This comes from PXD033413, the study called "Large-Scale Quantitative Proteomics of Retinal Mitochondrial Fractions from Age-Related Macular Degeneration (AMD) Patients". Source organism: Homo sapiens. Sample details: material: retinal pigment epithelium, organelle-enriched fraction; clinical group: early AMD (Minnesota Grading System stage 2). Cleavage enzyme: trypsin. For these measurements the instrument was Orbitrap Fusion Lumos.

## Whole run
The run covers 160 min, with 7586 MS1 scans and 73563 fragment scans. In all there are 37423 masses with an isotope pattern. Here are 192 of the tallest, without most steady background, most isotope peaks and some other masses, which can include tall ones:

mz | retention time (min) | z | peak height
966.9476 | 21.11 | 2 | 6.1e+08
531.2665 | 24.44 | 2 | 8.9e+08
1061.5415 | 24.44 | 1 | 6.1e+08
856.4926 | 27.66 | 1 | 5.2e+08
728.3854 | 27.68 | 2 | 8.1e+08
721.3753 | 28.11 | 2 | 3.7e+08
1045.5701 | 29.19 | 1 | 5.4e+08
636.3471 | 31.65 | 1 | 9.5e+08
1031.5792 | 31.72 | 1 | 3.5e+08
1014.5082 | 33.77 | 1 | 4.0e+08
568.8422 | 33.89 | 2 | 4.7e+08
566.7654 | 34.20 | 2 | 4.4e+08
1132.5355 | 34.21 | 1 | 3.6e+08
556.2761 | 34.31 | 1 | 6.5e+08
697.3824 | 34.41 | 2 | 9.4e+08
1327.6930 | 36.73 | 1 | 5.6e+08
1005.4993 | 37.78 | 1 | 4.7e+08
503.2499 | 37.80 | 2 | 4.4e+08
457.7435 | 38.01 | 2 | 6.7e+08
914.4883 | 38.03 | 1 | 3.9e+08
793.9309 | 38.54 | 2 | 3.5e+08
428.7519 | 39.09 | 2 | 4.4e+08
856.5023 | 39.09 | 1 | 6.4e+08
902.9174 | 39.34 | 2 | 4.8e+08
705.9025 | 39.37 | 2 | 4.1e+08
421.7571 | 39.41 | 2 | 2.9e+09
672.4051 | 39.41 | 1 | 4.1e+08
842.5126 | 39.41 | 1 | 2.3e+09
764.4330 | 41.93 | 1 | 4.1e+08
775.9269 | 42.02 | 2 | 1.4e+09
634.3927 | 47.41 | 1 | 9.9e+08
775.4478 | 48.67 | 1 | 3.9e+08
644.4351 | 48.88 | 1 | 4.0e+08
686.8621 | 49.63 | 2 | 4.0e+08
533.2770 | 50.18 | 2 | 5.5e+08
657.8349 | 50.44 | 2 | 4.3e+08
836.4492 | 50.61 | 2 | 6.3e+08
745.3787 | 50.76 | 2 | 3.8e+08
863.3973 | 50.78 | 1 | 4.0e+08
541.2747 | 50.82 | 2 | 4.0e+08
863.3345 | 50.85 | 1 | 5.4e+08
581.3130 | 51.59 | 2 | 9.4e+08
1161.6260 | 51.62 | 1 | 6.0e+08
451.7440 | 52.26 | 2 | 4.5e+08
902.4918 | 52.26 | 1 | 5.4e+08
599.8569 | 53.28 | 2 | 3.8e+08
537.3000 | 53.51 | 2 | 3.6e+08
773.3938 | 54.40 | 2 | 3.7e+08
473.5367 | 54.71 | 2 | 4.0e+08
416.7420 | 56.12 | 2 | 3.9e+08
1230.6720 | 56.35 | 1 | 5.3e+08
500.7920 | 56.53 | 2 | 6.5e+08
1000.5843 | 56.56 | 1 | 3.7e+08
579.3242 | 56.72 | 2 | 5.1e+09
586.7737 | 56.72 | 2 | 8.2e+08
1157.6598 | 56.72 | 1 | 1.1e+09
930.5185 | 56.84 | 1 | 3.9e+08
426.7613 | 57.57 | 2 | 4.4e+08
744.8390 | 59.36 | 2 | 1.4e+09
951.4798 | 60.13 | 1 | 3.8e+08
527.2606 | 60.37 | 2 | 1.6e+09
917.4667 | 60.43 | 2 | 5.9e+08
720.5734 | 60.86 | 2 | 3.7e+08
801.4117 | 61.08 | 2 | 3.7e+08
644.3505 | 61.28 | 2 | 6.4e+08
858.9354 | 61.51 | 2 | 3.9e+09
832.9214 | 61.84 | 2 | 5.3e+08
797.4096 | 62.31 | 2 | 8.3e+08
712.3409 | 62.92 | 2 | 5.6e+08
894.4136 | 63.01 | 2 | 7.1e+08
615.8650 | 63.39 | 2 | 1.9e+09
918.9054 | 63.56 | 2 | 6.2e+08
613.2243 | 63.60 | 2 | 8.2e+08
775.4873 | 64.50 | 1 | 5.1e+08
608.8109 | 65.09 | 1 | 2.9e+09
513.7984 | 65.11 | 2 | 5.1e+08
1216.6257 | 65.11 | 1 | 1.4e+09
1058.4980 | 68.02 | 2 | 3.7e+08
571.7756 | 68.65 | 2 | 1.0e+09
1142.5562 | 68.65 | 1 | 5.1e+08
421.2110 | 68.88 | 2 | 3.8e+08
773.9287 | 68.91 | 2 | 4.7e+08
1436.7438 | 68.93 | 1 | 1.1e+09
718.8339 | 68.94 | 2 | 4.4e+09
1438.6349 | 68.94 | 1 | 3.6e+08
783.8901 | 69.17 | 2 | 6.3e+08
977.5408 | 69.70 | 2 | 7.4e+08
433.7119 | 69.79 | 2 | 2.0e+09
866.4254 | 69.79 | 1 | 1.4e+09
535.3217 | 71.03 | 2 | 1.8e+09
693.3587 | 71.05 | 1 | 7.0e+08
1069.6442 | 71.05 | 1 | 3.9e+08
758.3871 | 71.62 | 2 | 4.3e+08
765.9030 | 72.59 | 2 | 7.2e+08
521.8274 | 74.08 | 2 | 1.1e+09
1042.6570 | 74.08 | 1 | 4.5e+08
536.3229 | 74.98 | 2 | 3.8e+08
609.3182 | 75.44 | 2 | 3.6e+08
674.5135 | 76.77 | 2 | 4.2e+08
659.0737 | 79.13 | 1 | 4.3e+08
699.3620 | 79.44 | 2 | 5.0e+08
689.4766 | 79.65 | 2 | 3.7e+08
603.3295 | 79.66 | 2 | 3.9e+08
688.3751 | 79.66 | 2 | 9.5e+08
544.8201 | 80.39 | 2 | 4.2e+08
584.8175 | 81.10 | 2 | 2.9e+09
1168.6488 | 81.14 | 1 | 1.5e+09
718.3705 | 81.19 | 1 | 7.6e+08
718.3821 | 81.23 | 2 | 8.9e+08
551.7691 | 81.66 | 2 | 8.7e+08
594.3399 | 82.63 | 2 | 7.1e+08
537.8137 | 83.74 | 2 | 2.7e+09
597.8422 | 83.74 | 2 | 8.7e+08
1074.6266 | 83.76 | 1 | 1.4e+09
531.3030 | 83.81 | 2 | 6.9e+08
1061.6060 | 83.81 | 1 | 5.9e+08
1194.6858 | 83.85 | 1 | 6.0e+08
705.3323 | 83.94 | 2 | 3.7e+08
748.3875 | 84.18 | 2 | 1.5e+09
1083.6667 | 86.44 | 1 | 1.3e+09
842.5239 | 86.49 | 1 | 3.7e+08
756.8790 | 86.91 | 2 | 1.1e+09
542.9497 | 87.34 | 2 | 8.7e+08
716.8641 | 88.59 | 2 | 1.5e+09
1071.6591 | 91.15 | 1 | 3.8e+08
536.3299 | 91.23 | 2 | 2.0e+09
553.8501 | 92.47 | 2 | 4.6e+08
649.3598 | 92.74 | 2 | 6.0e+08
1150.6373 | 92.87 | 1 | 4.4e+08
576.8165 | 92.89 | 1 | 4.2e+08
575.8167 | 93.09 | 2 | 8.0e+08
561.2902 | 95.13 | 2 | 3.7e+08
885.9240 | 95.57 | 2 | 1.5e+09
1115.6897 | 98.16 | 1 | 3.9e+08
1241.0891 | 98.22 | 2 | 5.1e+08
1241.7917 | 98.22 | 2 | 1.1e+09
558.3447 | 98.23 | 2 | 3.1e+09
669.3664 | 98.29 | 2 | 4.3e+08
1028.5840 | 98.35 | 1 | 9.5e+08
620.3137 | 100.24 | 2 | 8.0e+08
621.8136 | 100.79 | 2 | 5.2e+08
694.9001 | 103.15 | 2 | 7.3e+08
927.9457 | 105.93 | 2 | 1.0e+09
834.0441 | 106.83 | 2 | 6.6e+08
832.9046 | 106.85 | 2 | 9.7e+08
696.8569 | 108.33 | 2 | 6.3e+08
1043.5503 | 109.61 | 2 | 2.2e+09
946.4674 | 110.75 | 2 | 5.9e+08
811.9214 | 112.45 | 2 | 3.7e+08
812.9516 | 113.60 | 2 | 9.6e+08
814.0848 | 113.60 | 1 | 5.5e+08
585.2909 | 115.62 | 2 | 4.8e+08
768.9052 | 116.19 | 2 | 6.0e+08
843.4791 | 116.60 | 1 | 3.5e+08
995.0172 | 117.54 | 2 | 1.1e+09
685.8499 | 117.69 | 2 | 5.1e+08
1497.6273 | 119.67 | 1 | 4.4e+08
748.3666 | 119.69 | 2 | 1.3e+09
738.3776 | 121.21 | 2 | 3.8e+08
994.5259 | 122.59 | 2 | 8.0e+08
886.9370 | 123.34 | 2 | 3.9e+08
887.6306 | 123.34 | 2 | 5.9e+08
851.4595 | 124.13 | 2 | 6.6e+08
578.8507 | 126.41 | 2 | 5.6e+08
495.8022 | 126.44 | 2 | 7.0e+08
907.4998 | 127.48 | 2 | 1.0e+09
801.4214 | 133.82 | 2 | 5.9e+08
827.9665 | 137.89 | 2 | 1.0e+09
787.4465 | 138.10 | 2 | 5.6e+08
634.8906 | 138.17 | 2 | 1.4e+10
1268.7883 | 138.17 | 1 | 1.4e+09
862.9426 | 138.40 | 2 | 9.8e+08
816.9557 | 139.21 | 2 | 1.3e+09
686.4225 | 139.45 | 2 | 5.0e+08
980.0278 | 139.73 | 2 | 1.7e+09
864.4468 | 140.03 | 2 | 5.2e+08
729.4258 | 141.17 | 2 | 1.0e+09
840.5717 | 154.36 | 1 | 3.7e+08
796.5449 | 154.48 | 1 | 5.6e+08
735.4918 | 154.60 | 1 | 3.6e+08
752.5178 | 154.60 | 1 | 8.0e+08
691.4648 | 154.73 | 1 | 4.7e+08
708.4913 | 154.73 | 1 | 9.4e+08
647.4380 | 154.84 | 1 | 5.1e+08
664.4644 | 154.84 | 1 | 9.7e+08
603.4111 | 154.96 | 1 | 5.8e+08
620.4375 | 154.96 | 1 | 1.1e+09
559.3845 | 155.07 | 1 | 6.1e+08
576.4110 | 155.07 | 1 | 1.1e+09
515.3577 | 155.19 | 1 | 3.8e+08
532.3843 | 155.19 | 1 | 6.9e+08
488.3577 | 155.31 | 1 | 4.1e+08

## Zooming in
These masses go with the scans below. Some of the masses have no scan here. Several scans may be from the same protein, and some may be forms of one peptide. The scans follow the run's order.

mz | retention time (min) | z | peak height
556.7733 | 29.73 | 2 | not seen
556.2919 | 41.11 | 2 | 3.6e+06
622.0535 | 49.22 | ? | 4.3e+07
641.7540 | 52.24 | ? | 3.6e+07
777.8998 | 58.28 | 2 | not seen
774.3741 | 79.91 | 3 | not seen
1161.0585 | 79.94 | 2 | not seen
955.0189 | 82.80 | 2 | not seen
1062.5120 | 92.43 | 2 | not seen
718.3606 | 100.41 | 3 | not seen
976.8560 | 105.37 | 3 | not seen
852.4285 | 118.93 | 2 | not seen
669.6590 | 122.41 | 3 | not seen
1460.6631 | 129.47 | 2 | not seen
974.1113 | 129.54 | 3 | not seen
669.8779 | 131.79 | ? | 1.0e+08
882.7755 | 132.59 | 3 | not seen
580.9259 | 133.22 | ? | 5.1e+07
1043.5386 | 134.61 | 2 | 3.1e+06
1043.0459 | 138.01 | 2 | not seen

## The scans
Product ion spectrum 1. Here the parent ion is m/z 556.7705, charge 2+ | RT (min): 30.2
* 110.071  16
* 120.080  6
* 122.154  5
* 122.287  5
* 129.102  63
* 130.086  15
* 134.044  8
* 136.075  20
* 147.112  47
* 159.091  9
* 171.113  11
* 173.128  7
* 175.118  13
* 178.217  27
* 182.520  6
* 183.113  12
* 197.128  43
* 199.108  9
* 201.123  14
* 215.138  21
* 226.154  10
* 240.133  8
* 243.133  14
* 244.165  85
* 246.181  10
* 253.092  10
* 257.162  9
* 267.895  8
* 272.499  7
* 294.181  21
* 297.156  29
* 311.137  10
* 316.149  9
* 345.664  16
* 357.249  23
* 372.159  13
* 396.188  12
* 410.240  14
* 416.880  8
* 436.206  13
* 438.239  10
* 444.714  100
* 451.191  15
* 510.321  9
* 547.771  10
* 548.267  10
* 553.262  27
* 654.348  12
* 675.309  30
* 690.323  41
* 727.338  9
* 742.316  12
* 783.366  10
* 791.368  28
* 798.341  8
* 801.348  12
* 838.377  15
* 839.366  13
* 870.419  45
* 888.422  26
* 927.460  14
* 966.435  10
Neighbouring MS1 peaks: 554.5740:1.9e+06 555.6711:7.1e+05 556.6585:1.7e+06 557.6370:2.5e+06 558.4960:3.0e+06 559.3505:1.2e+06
Matched peaks: y1 +K (147.112), y3 +YQ (438.239), y4 +D (553.262), y5 +H (690.323), y5^2 (345.664), y6 +T (791.368), y6^2 (396.188), y7 +P (888.422), y7^2 (444.714), b6 (675.309), b7 +Y (838.377), b8 +Q (966.435), y1-H2O (129.102), y1-NH3 (130.086), y2-H2O (257.162), y7-H2O (870.419), a2 (197.128), a3 (294.181), p-H2O^2 (547.771), internal PT-CO (171.113), internal PT (199.108), internal HD (253.092), internal PTHD (451.191), internal PTHDYQ (742.316), immonium H (110.071), immonium Y (136.075)
Possible peptides:
  [Gln->pyro-Glu]-QIPTHDYQK	confident

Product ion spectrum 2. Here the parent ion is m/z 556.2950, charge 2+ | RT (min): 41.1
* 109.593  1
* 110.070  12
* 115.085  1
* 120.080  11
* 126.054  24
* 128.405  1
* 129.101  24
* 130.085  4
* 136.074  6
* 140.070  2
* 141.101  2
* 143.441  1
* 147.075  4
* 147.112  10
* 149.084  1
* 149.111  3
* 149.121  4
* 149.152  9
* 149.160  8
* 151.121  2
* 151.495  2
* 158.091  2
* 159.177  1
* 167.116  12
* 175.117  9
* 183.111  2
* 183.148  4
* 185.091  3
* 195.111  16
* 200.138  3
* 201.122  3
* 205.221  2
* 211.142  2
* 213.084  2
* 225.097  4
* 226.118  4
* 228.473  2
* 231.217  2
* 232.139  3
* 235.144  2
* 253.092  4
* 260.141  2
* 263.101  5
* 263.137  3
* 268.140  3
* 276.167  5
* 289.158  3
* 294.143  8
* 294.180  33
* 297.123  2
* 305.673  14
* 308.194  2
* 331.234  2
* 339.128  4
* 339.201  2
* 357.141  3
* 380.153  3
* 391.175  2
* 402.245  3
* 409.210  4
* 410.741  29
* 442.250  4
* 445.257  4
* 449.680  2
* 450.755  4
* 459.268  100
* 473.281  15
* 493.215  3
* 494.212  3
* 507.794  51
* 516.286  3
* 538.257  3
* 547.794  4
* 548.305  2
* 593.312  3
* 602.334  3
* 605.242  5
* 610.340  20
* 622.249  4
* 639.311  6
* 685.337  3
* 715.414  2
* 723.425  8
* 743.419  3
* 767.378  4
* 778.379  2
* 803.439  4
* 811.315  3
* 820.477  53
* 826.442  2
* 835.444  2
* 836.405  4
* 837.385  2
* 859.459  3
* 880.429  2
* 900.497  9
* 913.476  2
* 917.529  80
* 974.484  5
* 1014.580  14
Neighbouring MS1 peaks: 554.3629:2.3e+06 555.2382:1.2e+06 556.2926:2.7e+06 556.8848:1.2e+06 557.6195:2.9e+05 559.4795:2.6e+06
Matched peaks: y1 +R (175.117), y2 +G (232.139), y4 +QL (473.281), y5 +E (602.334), y6 +L (715.414), b2 +Q[Ammonia-loss]R (268.140), b5 +ELE (639.311), b6 +Q (767.378), y1-NH3 (158.091), y7-H2O (826.442), b3-NH3 (380.153)
Possible peptides:
  Q[Ammonia-loss]RELEQLGR	possible

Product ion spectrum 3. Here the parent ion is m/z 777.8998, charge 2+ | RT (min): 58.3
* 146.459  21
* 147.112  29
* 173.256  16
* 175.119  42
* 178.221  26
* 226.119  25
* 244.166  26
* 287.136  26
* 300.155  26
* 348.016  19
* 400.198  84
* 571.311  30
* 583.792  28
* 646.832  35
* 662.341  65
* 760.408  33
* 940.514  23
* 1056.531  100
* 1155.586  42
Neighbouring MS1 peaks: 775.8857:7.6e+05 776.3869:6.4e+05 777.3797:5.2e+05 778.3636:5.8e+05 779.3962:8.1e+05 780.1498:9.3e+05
Matched peaks: y1 +R (175.119), y5 (662.341), y9 (1056.531), y10 +V (1155.586), y11^2 +H (646.832), b3 +VYH (400.198)
Possible peptides:
  VYHVGSHIPGWFR	probable

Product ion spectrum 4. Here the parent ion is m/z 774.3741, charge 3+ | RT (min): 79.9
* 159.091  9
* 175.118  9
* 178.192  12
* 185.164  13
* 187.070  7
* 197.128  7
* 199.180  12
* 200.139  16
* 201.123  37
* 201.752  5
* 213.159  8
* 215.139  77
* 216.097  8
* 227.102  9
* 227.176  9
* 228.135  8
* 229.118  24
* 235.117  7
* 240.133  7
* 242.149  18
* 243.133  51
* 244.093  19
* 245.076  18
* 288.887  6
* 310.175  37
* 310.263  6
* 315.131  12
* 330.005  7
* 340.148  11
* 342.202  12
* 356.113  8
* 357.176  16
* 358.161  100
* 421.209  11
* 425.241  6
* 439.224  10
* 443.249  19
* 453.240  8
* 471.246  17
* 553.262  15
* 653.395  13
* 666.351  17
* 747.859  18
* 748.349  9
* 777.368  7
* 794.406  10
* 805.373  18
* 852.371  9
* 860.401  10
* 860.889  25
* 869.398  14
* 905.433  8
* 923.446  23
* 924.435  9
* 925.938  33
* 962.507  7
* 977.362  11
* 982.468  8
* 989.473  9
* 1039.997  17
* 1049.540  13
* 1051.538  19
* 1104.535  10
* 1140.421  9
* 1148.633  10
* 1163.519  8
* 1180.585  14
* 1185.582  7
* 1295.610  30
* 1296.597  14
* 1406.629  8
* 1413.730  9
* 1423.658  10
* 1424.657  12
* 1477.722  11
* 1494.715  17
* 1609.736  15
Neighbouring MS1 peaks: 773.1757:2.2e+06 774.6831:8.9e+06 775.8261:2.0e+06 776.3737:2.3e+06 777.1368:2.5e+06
Matched peaks: y2 +YK (310.175), y3 +E (439.224), y4 +N (553.262), y5 +L (666.351), y6 +Q (794.406), y7 +E (923.446), y8 +K (1051.538), y9 +E (1180.585), y10 +D (1295.610), y11 +Q (1423.658), y12 +A (1494.715), y12^2 (747.859), y13 +D (1609.736), y13^2 (805.373), y14^2 +Q (869.398), y15^2 +L (925.938), y17^2 +DL (1039.997), b2 +LE (243.133), b3 +D (358.161), b4 +L (471.246), y3-H2O (421.209), y6-NH3 (777.368), y7-H2O (905.433), y11-NH3 (1406.629), y14-H2O^2 (860.401), y14-NH3^2 (860.889), b3-H2O (340.148), b4-H2O (453.240), a2 (215.139), a4 (443.249), internal DA (187.070), internal LL-CO (199.180), internal LN-CO (200.139), internal DL-CO (201.123), internal QD-CO (216.097), internal LL (227.176), internal LN (228.135), internal DL (229.118), internal LQ (242.149), internal QD (244.093), internal ED (245.076), internal QDA (315.131), internal DLL (342.202), internal LQD (357.176), y11 iso1 (1424.657)
Possible peptides:
  LEDLLQDAQDEKEQLNEYK	confident

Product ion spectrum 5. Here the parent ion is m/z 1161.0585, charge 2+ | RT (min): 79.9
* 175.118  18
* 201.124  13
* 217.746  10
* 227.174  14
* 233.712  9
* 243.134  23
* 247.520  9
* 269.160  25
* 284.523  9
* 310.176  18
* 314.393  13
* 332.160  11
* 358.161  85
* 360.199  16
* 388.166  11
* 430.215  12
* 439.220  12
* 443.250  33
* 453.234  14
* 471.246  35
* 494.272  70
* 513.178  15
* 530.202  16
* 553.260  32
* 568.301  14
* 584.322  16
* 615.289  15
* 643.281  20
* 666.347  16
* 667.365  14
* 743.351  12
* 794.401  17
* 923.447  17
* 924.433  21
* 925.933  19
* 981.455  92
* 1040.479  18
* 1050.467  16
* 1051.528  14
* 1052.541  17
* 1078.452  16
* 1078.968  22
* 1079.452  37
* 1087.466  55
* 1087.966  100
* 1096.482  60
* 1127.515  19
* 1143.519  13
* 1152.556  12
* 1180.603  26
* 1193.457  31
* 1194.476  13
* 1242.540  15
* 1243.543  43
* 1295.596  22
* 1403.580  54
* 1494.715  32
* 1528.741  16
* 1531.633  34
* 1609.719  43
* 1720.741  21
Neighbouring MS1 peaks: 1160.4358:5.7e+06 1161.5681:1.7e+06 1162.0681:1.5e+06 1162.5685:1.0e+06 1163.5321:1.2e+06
Same neutral mass as scan 4, at another charge and at about the same time. The peaks in common include scan 4's y6, y7, y8, y9, y10, y12, y13 and y15^2.
Matched peaks: y2 +YK (310.176), y3 +E (439.220), y4 +N (553.260), y5 +L (666.347), y6 +Q (794.401), y7 +E (923.447), y8 +K (1051.528), y9 +E (1180.603), y10 +D (1295.596), y12 +AQ (1494.715), y13 +D (1609.719), y15^2 +LQ (925.933), b2 +LE (243.134), b3 +D (358.161), b4 +L (471.246), b5 +L (584.322), y14-NH3 (1720.741), b4-H2O (453.234), a4 (443.250), p-NH3^2 (1152.556)
Possible peptides:
  LEDLLQDAQDEKEQLNEYK	confident

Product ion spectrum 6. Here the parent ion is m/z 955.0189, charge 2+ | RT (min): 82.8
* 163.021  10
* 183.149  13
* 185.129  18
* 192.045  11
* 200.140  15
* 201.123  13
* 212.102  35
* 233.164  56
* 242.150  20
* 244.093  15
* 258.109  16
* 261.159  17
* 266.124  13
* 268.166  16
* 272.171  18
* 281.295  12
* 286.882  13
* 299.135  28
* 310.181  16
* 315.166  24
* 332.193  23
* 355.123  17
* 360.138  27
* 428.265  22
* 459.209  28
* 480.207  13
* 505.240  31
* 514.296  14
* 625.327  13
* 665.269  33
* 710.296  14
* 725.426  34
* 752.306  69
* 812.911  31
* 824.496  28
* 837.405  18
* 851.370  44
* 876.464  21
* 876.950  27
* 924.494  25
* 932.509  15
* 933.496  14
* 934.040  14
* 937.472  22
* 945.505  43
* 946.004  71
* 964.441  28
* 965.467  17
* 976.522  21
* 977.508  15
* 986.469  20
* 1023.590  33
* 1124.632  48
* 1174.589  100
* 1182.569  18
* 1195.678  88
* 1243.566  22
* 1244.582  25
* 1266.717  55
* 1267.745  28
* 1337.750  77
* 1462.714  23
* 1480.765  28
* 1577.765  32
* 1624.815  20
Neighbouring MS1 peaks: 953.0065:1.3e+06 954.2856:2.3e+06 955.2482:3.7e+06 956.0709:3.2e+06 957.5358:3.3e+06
Matched peaks: y6 (725.426), y7 +V (824.496), y9 +AQ (1023.590), y10 +T (1124.632), y11 +A (1195.678), y12 +A (1266.717), y13 +A (1337.750), b2 +VT (201.123), b4 +EE (459.209), p-H2O^2 (946.004), internal QVS (315.166), internal TEE (360.138)
Possible peptides:
  VTEELAAATAQVSHLQLK	confident
Probably mixed in: FSPNSSNPIIVSC[Carbamidomethyl]GWDK (2+), giving y4 (505.240), y5 (665.269), y6 (752.306), y7 (851.370), y10 (1174.589)

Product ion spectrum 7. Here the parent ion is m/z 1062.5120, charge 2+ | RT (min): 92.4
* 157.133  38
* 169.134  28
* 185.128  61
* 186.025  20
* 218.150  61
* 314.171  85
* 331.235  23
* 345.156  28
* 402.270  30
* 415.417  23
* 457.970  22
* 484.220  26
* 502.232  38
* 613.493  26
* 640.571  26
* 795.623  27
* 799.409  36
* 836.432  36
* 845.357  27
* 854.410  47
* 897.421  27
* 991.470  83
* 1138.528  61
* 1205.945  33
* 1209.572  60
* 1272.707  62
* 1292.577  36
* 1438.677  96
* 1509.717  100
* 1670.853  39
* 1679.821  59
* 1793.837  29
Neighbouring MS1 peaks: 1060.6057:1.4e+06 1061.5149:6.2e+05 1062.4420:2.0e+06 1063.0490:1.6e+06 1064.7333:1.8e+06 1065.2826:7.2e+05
Matched peaks: y2 +AK (218.150), y3 +I (331.235), y4 +A (402.270), y7 +YC[Carbamidomethyl]E (854.410), y8 +H (991.470), y9 +F (1138.528), y10 +A (1209.572), y12 +TQ (1438.677), y13 +A (1509.717), y15 +GL (1679.821), b2 +LA (185.128), b3 +E (314.171), b5 +MG (502.232), y16-NH3 (1793.837), y16-NH3^2 (897.421), b5-H2O (484.220), a2 (157.133)
Possible peptides:
  LAEMGLATQAFHYC[Carbamidomethyl]EAIAK	confident

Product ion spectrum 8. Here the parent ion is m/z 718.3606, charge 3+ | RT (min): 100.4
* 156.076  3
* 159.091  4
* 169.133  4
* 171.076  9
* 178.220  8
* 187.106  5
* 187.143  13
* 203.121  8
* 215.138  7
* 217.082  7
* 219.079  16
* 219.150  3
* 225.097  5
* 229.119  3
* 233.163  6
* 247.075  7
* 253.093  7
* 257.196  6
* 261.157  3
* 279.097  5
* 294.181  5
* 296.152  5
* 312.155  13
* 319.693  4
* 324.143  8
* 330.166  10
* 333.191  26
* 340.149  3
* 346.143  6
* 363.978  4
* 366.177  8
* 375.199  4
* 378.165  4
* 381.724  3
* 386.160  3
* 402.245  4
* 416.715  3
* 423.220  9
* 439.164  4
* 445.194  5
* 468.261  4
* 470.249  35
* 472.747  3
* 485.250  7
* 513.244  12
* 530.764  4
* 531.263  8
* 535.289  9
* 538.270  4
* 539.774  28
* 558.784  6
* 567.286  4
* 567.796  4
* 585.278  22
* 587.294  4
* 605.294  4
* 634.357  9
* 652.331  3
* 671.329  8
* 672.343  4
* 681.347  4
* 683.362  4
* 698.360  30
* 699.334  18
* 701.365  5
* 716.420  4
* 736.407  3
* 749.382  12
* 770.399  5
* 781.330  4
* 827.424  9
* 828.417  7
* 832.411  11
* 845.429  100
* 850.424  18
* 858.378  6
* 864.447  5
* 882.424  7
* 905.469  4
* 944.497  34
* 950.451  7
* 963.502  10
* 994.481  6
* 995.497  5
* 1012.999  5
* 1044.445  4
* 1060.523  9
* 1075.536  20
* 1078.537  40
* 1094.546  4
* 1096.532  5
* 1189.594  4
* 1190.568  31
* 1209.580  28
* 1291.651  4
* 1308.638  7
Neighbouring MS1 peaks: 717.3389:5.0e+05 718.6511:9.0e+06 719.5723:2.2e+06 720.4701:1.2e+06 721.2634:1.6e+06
Matched peaks: y2 +WK (333.191), y3 +H (470.249), y4 +D (585.278), y5 +L (698.360), y6 +F (845.429), y6^2 (423.220), y7 +V (944.497), y7^2 (472.747), y8 +M (1075.536), y8^2 (538.270), y9 +D (1190.568), y10^2 +L (652.331), y16^2 (1012.999), b2 +KK (257.196), b4 +YD (535.289), b5 +V (634.357), b6 +D (749.382), b6^2 (375.199), b7 +T (850.424), b8 +L (963.502), b9 +D (1078.537), b9^2 (539.774), b10 +M (1209.580), b10^2 (605.294), b11 +V (1308.638), y6-H2O (827.424), b3-H2O (402.245), b7-H2O (832.411), b7-H2O^2 (416.715), b9-H2O (1060.523), b9-H2O^2 (530.764), b9-NH3^2 (531.263), internal TL-CO (187.143), internal TL (215.138), internal DT (217.082), internal DM-CO (219.079), internal DH-CO (225.097), internal LD (229.119), internal FL-CO (233.163), internal DM (247.075), internal DH (253.093), internal FL (261.157), internal YD (279.097), internal HW-CO (296.152), internal DTL-H2O (312.155), internal HW (324.143), internal DTL (330.166), internal DMV (346.143), internal LDH (366.177), internal YDV (378.165), internal DTLD (445.194), internal FLDH (513.244), immonium W (159.091)
Possible peptides:
  KKYDVDTLDMVFLDHWK	confident

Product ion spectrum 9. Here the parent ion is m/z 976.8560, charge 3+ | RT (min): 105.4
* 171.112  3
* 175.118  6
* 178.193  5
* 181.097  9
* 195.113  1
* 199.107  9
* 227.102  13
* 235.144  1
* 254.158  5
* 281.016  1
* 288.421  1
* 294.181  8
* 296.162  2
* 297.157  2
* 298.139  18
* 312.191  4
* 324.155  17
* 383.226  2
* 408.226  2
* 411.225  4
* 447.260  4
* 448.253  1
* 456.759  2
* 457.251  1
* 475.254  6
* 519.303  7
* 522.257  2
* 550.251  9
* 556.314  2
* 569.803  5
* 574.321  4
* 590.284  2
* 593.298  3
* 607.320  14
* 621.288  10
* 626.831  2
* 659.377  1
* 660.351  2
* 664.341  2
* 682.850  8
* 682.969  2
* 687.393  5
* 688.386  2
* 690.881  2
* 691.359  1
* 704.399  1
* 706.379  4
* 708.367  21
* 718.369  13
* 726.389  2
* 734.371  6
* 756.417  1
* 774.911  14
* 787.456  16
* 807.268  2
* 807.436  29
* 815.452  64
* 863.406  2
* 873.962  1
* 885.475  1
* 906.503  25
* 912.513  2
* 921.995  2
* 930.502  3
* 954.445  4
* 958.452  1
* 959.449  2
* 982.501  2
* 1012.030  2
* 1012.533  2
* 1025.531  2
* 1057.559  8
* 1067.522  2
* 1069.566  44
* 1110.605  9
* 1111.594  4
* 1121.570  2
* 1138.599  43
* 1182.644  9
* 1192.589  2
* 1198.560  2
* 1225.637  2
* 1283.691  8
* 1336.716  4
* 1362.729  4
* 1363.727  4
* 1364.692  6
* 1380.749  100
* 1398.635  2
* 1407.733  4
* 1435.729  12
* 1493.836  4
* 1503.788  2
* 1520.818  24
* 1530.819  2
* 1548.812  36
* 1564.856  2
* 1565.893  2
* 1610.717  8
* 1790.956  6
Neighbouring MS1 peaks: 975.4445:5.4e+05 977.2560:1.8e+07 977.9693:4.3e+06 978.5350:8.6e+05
Matched peaks: y1 +R (175.118), y5 (607.320), y6 +T (708.367), y7 +V (807.436), y8 +V (906.503), y9 +Y (1069.566), y10 +I (1182.644), y11 +T (1283.691), y12 +P (1380.749), y12^2 (690.881), y13 +L (1493.836), y14 +A (1564.856), y16 +PE (1790.956), y19^2 +PPE (1057.559), b2 +RP (254.158), b5 +PPA (519.303), b7 +PA (687.393), b8 +Q (815.452), b8^2 (408.226), b9^2 +P (456.759), b11 +PE (1138.599), b11^2 (569.803), b13 +PE (1364.692), b13^2 (682.850), b14 +A (1435.729), b14^2 (718.369), b15 +L (1548.812), b15^2 (774.911), b17^2 +PT (873.962), b18^2 +I (930.502), b19^2 +Y (1012.030), y12-H2O (1362.729), y12-NH3 (1363.727), b18-NH3^2 (921.995), a8 (787.456), a11 (1110.605), a14 (1407.733), a15 (1520.818), internal PT-CO (171.112), internal PT-H2O (181.097), internal PP (195.113), internal PT (199.107), internal PE (227.102), internal LPT-H2O (294.181), internal PAQ (297.157), internal PEA (298.139), internal LPT (312.191), internal PPE (324.155), internal ALPT (383.226), internal PEAL (411.225), internal PTIY (475.254), internal PPEPE (550.251), internal PTIYV (574.321), internal PPEPEA (621.288), b19^2 iso1 (1012.533)
Possible peptides:
  RPPPAPAQPPEPEALPTIYVVTPTYAR	confident

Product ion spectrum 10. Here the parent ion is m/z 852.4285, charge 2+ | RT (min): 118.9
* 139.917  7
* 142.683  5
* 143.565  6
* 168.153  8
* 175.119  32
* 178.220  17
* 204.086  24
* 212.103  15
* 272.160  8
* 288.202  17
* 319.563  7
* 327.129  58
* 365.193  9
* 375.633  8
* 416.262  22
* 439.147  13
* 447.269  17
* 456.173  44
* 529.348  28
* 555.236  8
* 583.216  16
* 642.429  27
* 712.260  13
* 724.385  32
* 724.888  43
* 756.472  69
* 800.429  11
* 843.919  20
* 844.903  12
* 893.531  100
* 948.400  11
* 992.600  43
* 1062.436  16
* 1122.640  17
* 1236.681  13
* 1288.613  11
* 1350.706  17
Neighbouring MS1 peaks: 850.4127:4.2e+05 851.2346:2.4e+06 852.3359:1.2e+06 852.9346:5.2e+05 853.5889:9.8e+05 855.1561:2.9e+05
Matched peaks: y1 +R (175.119), y2 +L (288.202), y3 +Q (416.262), y4 +I (529.348), y5 +L (642.429), y6 +N (756.472), y7 +H (893.531), y7^2 (447.269), y8 +V (992.600), y10 +DE (1236.681), y11 +N (1350.706), y12^2 +P (724.385), b5 (583.216), b6 +E (712.260), b9 +VHN (1062.436), b11 +LI (1288.613), p-NH3^2 (843.919), internal PN (212.103), internal PND (327.129), internal HNL (365.193), internal PNDE (456.173), y12^2 iso1 (724.888)
Possible peptides:
  C[Pyro-carbamidomethyl]LPNDEVHNLIQLR	likely

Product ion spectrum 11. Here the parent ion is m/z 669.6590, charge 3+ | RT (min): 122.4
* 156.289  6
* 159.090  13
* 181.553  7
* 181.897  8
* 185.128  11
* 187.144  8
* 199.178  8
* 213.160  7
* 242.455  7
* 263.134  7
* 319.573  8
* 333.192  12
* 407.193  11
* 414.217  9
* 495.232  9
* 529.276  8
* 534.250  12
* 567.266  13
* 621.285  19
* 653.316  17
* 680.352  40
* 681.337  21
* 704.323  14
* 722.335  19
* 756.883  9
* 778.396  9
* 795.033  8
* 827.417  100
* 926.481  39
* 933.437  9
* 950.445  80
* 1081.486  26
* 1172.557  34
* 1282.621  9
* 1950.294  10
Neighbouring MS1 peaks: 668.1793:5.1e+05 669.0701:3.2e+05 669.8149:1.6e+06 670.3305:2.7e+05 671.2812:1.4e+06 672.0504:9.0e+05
Matched peaks: y2 +WK (333.192), y4 +D[Dehydrated]H (567.266), y5 +L (680.352), y6 +F (827.417), y6^2 (414.217), y7 +V (926.481), y9 +DM (1172.557), b3 +KYD (407.193), b5 +VD (621.285), b6 +T (722.335), b8 +LD (950.445), b9 +M (1081.486), b6-H2O (704.323), internal FLD[Dehydrated]H (495.232), immonium W (159.090)
Possible peptides:
  KYDVDTLDMVFLD[Dehydrated]HWK	probable

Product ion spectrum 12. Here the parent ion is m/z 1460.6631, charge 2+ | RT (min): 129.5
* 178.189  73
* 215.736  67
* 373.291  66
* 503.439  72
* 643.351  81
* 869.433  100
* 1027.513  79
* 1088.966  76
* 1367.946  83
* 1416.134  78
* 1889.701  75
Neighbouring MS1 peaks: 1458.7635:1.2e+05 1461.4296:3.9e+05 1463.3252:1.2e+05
Matched peaks: y7 (643.351), y9 +PE (869.433), y11 +GT (1027.513)
Possible peptides:
  WNSNDFIDAFASPVEAEGTPEPGAEAAK	possible

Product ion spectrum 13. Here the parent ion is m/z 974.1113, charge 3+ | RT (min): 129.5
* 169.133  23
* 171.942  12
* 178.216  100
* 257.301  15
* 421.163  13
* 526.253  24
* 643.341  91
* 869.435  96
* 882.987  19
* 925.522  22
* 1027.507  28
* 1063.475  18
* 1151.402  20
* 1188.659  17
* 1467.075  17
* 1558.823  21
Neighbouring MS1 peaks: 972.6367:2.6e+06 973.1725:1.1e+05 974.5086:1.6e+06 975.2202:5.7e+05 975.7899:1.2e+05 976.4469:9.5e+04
Matched peaks: y7 (643.341), y9 +PE (869.435), y11 +GT (1027.507), internal PVEAE (526.253)
Possible peptides:
  WNSNDFIDAFASPVEAEGTPEPGAEAAK	possible

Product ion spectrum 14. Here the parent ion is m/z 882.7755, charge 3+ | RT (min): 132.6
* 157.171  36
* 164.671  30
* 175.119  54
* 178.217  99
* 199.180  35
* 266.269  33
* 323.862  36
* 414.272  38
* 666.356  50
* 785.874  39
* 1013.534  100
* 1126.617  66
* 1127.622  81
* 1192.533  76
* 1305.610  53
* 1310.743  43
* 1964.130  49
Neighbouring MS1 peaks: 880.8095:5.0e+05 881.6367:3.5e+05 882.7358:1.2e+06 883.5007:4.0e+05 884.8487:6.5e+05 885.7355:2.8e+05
Matched peaks: y4 (414.272), y6 +HD (666.356), y9 +SFI (1013.534), y10 +L (1126.617), b10 (1192.533), b11 +I (1305.610), y10 iso1 (1127.622)
Possible peptides:
  NYHATTEFLDISQLSFIHDLGPK	probable

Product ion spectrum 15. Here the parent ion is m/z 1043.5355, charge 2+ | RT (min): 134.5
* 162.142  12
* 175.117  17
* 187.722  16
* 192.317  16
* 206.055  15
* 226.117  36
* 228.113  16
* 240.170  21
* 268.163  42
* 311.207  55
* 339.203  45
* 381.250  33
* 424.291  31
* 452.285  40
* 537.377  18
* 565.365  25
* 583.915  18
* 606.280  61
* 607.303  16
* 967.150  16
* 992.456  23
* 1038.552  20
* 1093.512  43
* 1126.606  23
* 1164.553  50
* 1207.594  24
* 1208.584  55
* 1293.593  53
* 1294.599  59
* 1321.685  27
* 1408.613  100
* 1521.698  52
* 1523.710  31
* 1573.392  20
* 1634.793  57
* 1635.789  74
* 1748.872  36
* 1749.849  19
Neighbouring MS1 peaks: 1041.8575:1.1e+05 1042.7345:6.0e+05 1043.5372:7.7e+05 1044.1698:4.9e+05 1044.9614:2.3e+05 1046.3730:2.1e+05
Matched peaks: y1 +R (175.117), y5 (606.280), y9 (992.456), y10 +T (1093.512), y11 +A (1164.553), y12 +E (1293.593), y13 +D (1408.613), y14 +L (1521.698), y15 +L (1634.793), b3 +APG (226.117), b4 +I (339.203), b5 +I (452.285), b6 +L (565.365), a4 (311.207), a5 (424.291), a6 (537.377), internal PGI (268.163), internal PGII (381.250), y12 iso1 (1294.599), y15 iso1 (1635.789)
Possible peptides:
  APGIILLDEATSALDTSNER	confident

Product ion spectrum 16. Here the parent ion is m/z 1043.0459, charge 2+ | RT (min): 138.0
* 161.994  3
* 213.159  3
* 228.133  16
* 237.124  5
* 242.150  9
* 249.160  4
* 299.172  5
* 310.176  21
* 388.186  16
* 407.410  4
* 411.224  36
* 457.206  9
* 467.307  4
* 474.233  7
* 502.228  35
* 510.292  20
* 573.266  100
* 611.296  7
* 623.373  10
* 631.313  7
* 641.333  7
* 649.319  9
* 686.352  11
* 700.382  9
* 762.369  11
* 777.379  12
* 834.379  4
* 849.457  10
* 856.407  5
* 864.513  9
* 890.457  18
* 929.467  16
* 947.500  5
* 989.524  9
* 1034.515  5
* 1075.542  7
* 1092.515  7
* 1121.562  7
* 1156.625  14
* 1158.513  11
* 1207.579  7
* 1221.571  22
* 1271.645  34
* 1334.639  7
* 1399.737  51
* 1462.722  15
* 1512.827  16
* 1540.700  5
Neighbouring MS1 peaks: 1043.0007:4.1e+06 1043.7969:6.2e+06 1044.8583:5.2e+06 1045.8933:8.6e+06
Matched peaks: y2 +YK (310.176), y3 +T (411.224), y4 +V (510.292), y5 +L (623.373), y7 +LQ (864.513), y9 +YE (1156.625), y10 +D (1271.645), y11 +K (1399.737), y11^2 (700.382), y12 +I (1512.827), y14^2 +NA (849.457), b3 +[Gln->pyro-Glu]-QYI (388.186), b4 +N (502.228), b5 +A (573.266), b6 +I (686.352), b8 +KD (929.467), b9 +Y (1092.515), b10 +E (1221.571), b10^2 (611.296), b11 +L (1334.639), b12 +Q (1462.722), a4 (474.233), p-NH3^2 (1034.515), internal LV (213.159), internal IN (228.133), internal LQ (242.150), internal INA (299.172)
Possible peptides:
  [Gln->pyro-Glu]-QYINAIKDYELQLVTYK	confident

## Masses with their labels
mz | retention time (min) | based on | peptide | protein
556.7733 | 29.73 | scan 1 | [Gln->pyro-Glu]-QIPTHDYQK | RNF167
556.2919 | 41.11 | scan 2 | Q[Ammonia-loss]RELEQLGR (only a guess) | PLEC, if the peptide is right
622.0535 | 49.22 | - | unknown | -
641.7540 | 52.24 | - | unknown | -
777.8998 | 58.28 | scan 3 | VYHVGSHIPGWFR | PITPNM1
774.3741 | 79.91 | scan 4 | LEDLLQDAQDEKEQLNEYK | PLEC
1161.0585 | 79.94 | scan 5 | LEDLLQDAQDEKEQLNEYK | PLEC
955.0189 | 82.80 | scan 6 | VTEELAAATAQVSHLQLK | FKBP15
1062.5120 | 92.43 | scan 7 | LAEMGLATQAFHYC[Carbamidomethyl]EAIAK | SEC16A
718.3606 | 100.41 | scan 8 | KKYDVDTLDMVFLDHWK | COMT
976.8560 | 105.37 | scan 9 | RPPPAPAQPPEPEALPTIYVVTPTYAR | B3GAT3
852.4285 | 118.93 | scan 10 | C[Pyro-carbamidomethyl]LPNDEVHNLIQLR (uncertain) | PLD1, if the peptide is right
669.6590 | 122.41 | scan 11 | KYDVDTLDMVFLD[Dehydrated]HWK | COMT
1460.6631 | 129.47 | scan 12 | WNSNDFIDAFASPVEAEGTPEPGAEAAK (uncertain) | PITPNM1, if the peptide is right
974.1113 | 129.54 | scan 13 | WNSNDFIDAFASPVEAEGTPEPGAEAAK (uncertain) | PITPNM1, if the peptide is right
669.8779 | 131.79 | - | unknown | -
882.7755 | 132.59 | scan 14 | NYHATTEFLDISQLSFIHDLGPK | PLD1
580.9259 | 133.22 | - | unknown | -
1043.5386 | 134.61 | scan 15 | APGIILLDEATSALDTSNER | ABCB6
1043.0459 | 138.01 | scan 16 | [Gln->pyro-Glu]-QYINAIKDYELQLVTYK | PLEC

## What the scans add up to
- Scans 4, 5 and 16: 2 peptides of Plectin (PLEC, Q15149). These scans cover residues 897-915 and 1411-1427 of its 4684 residues. Scan 2 may belong here too.
- Scans 8 and 11: 2 peptides of Catechol O-methyltransferase (COMT, P21964). These scans cover residues 178-194 of its 271 residues.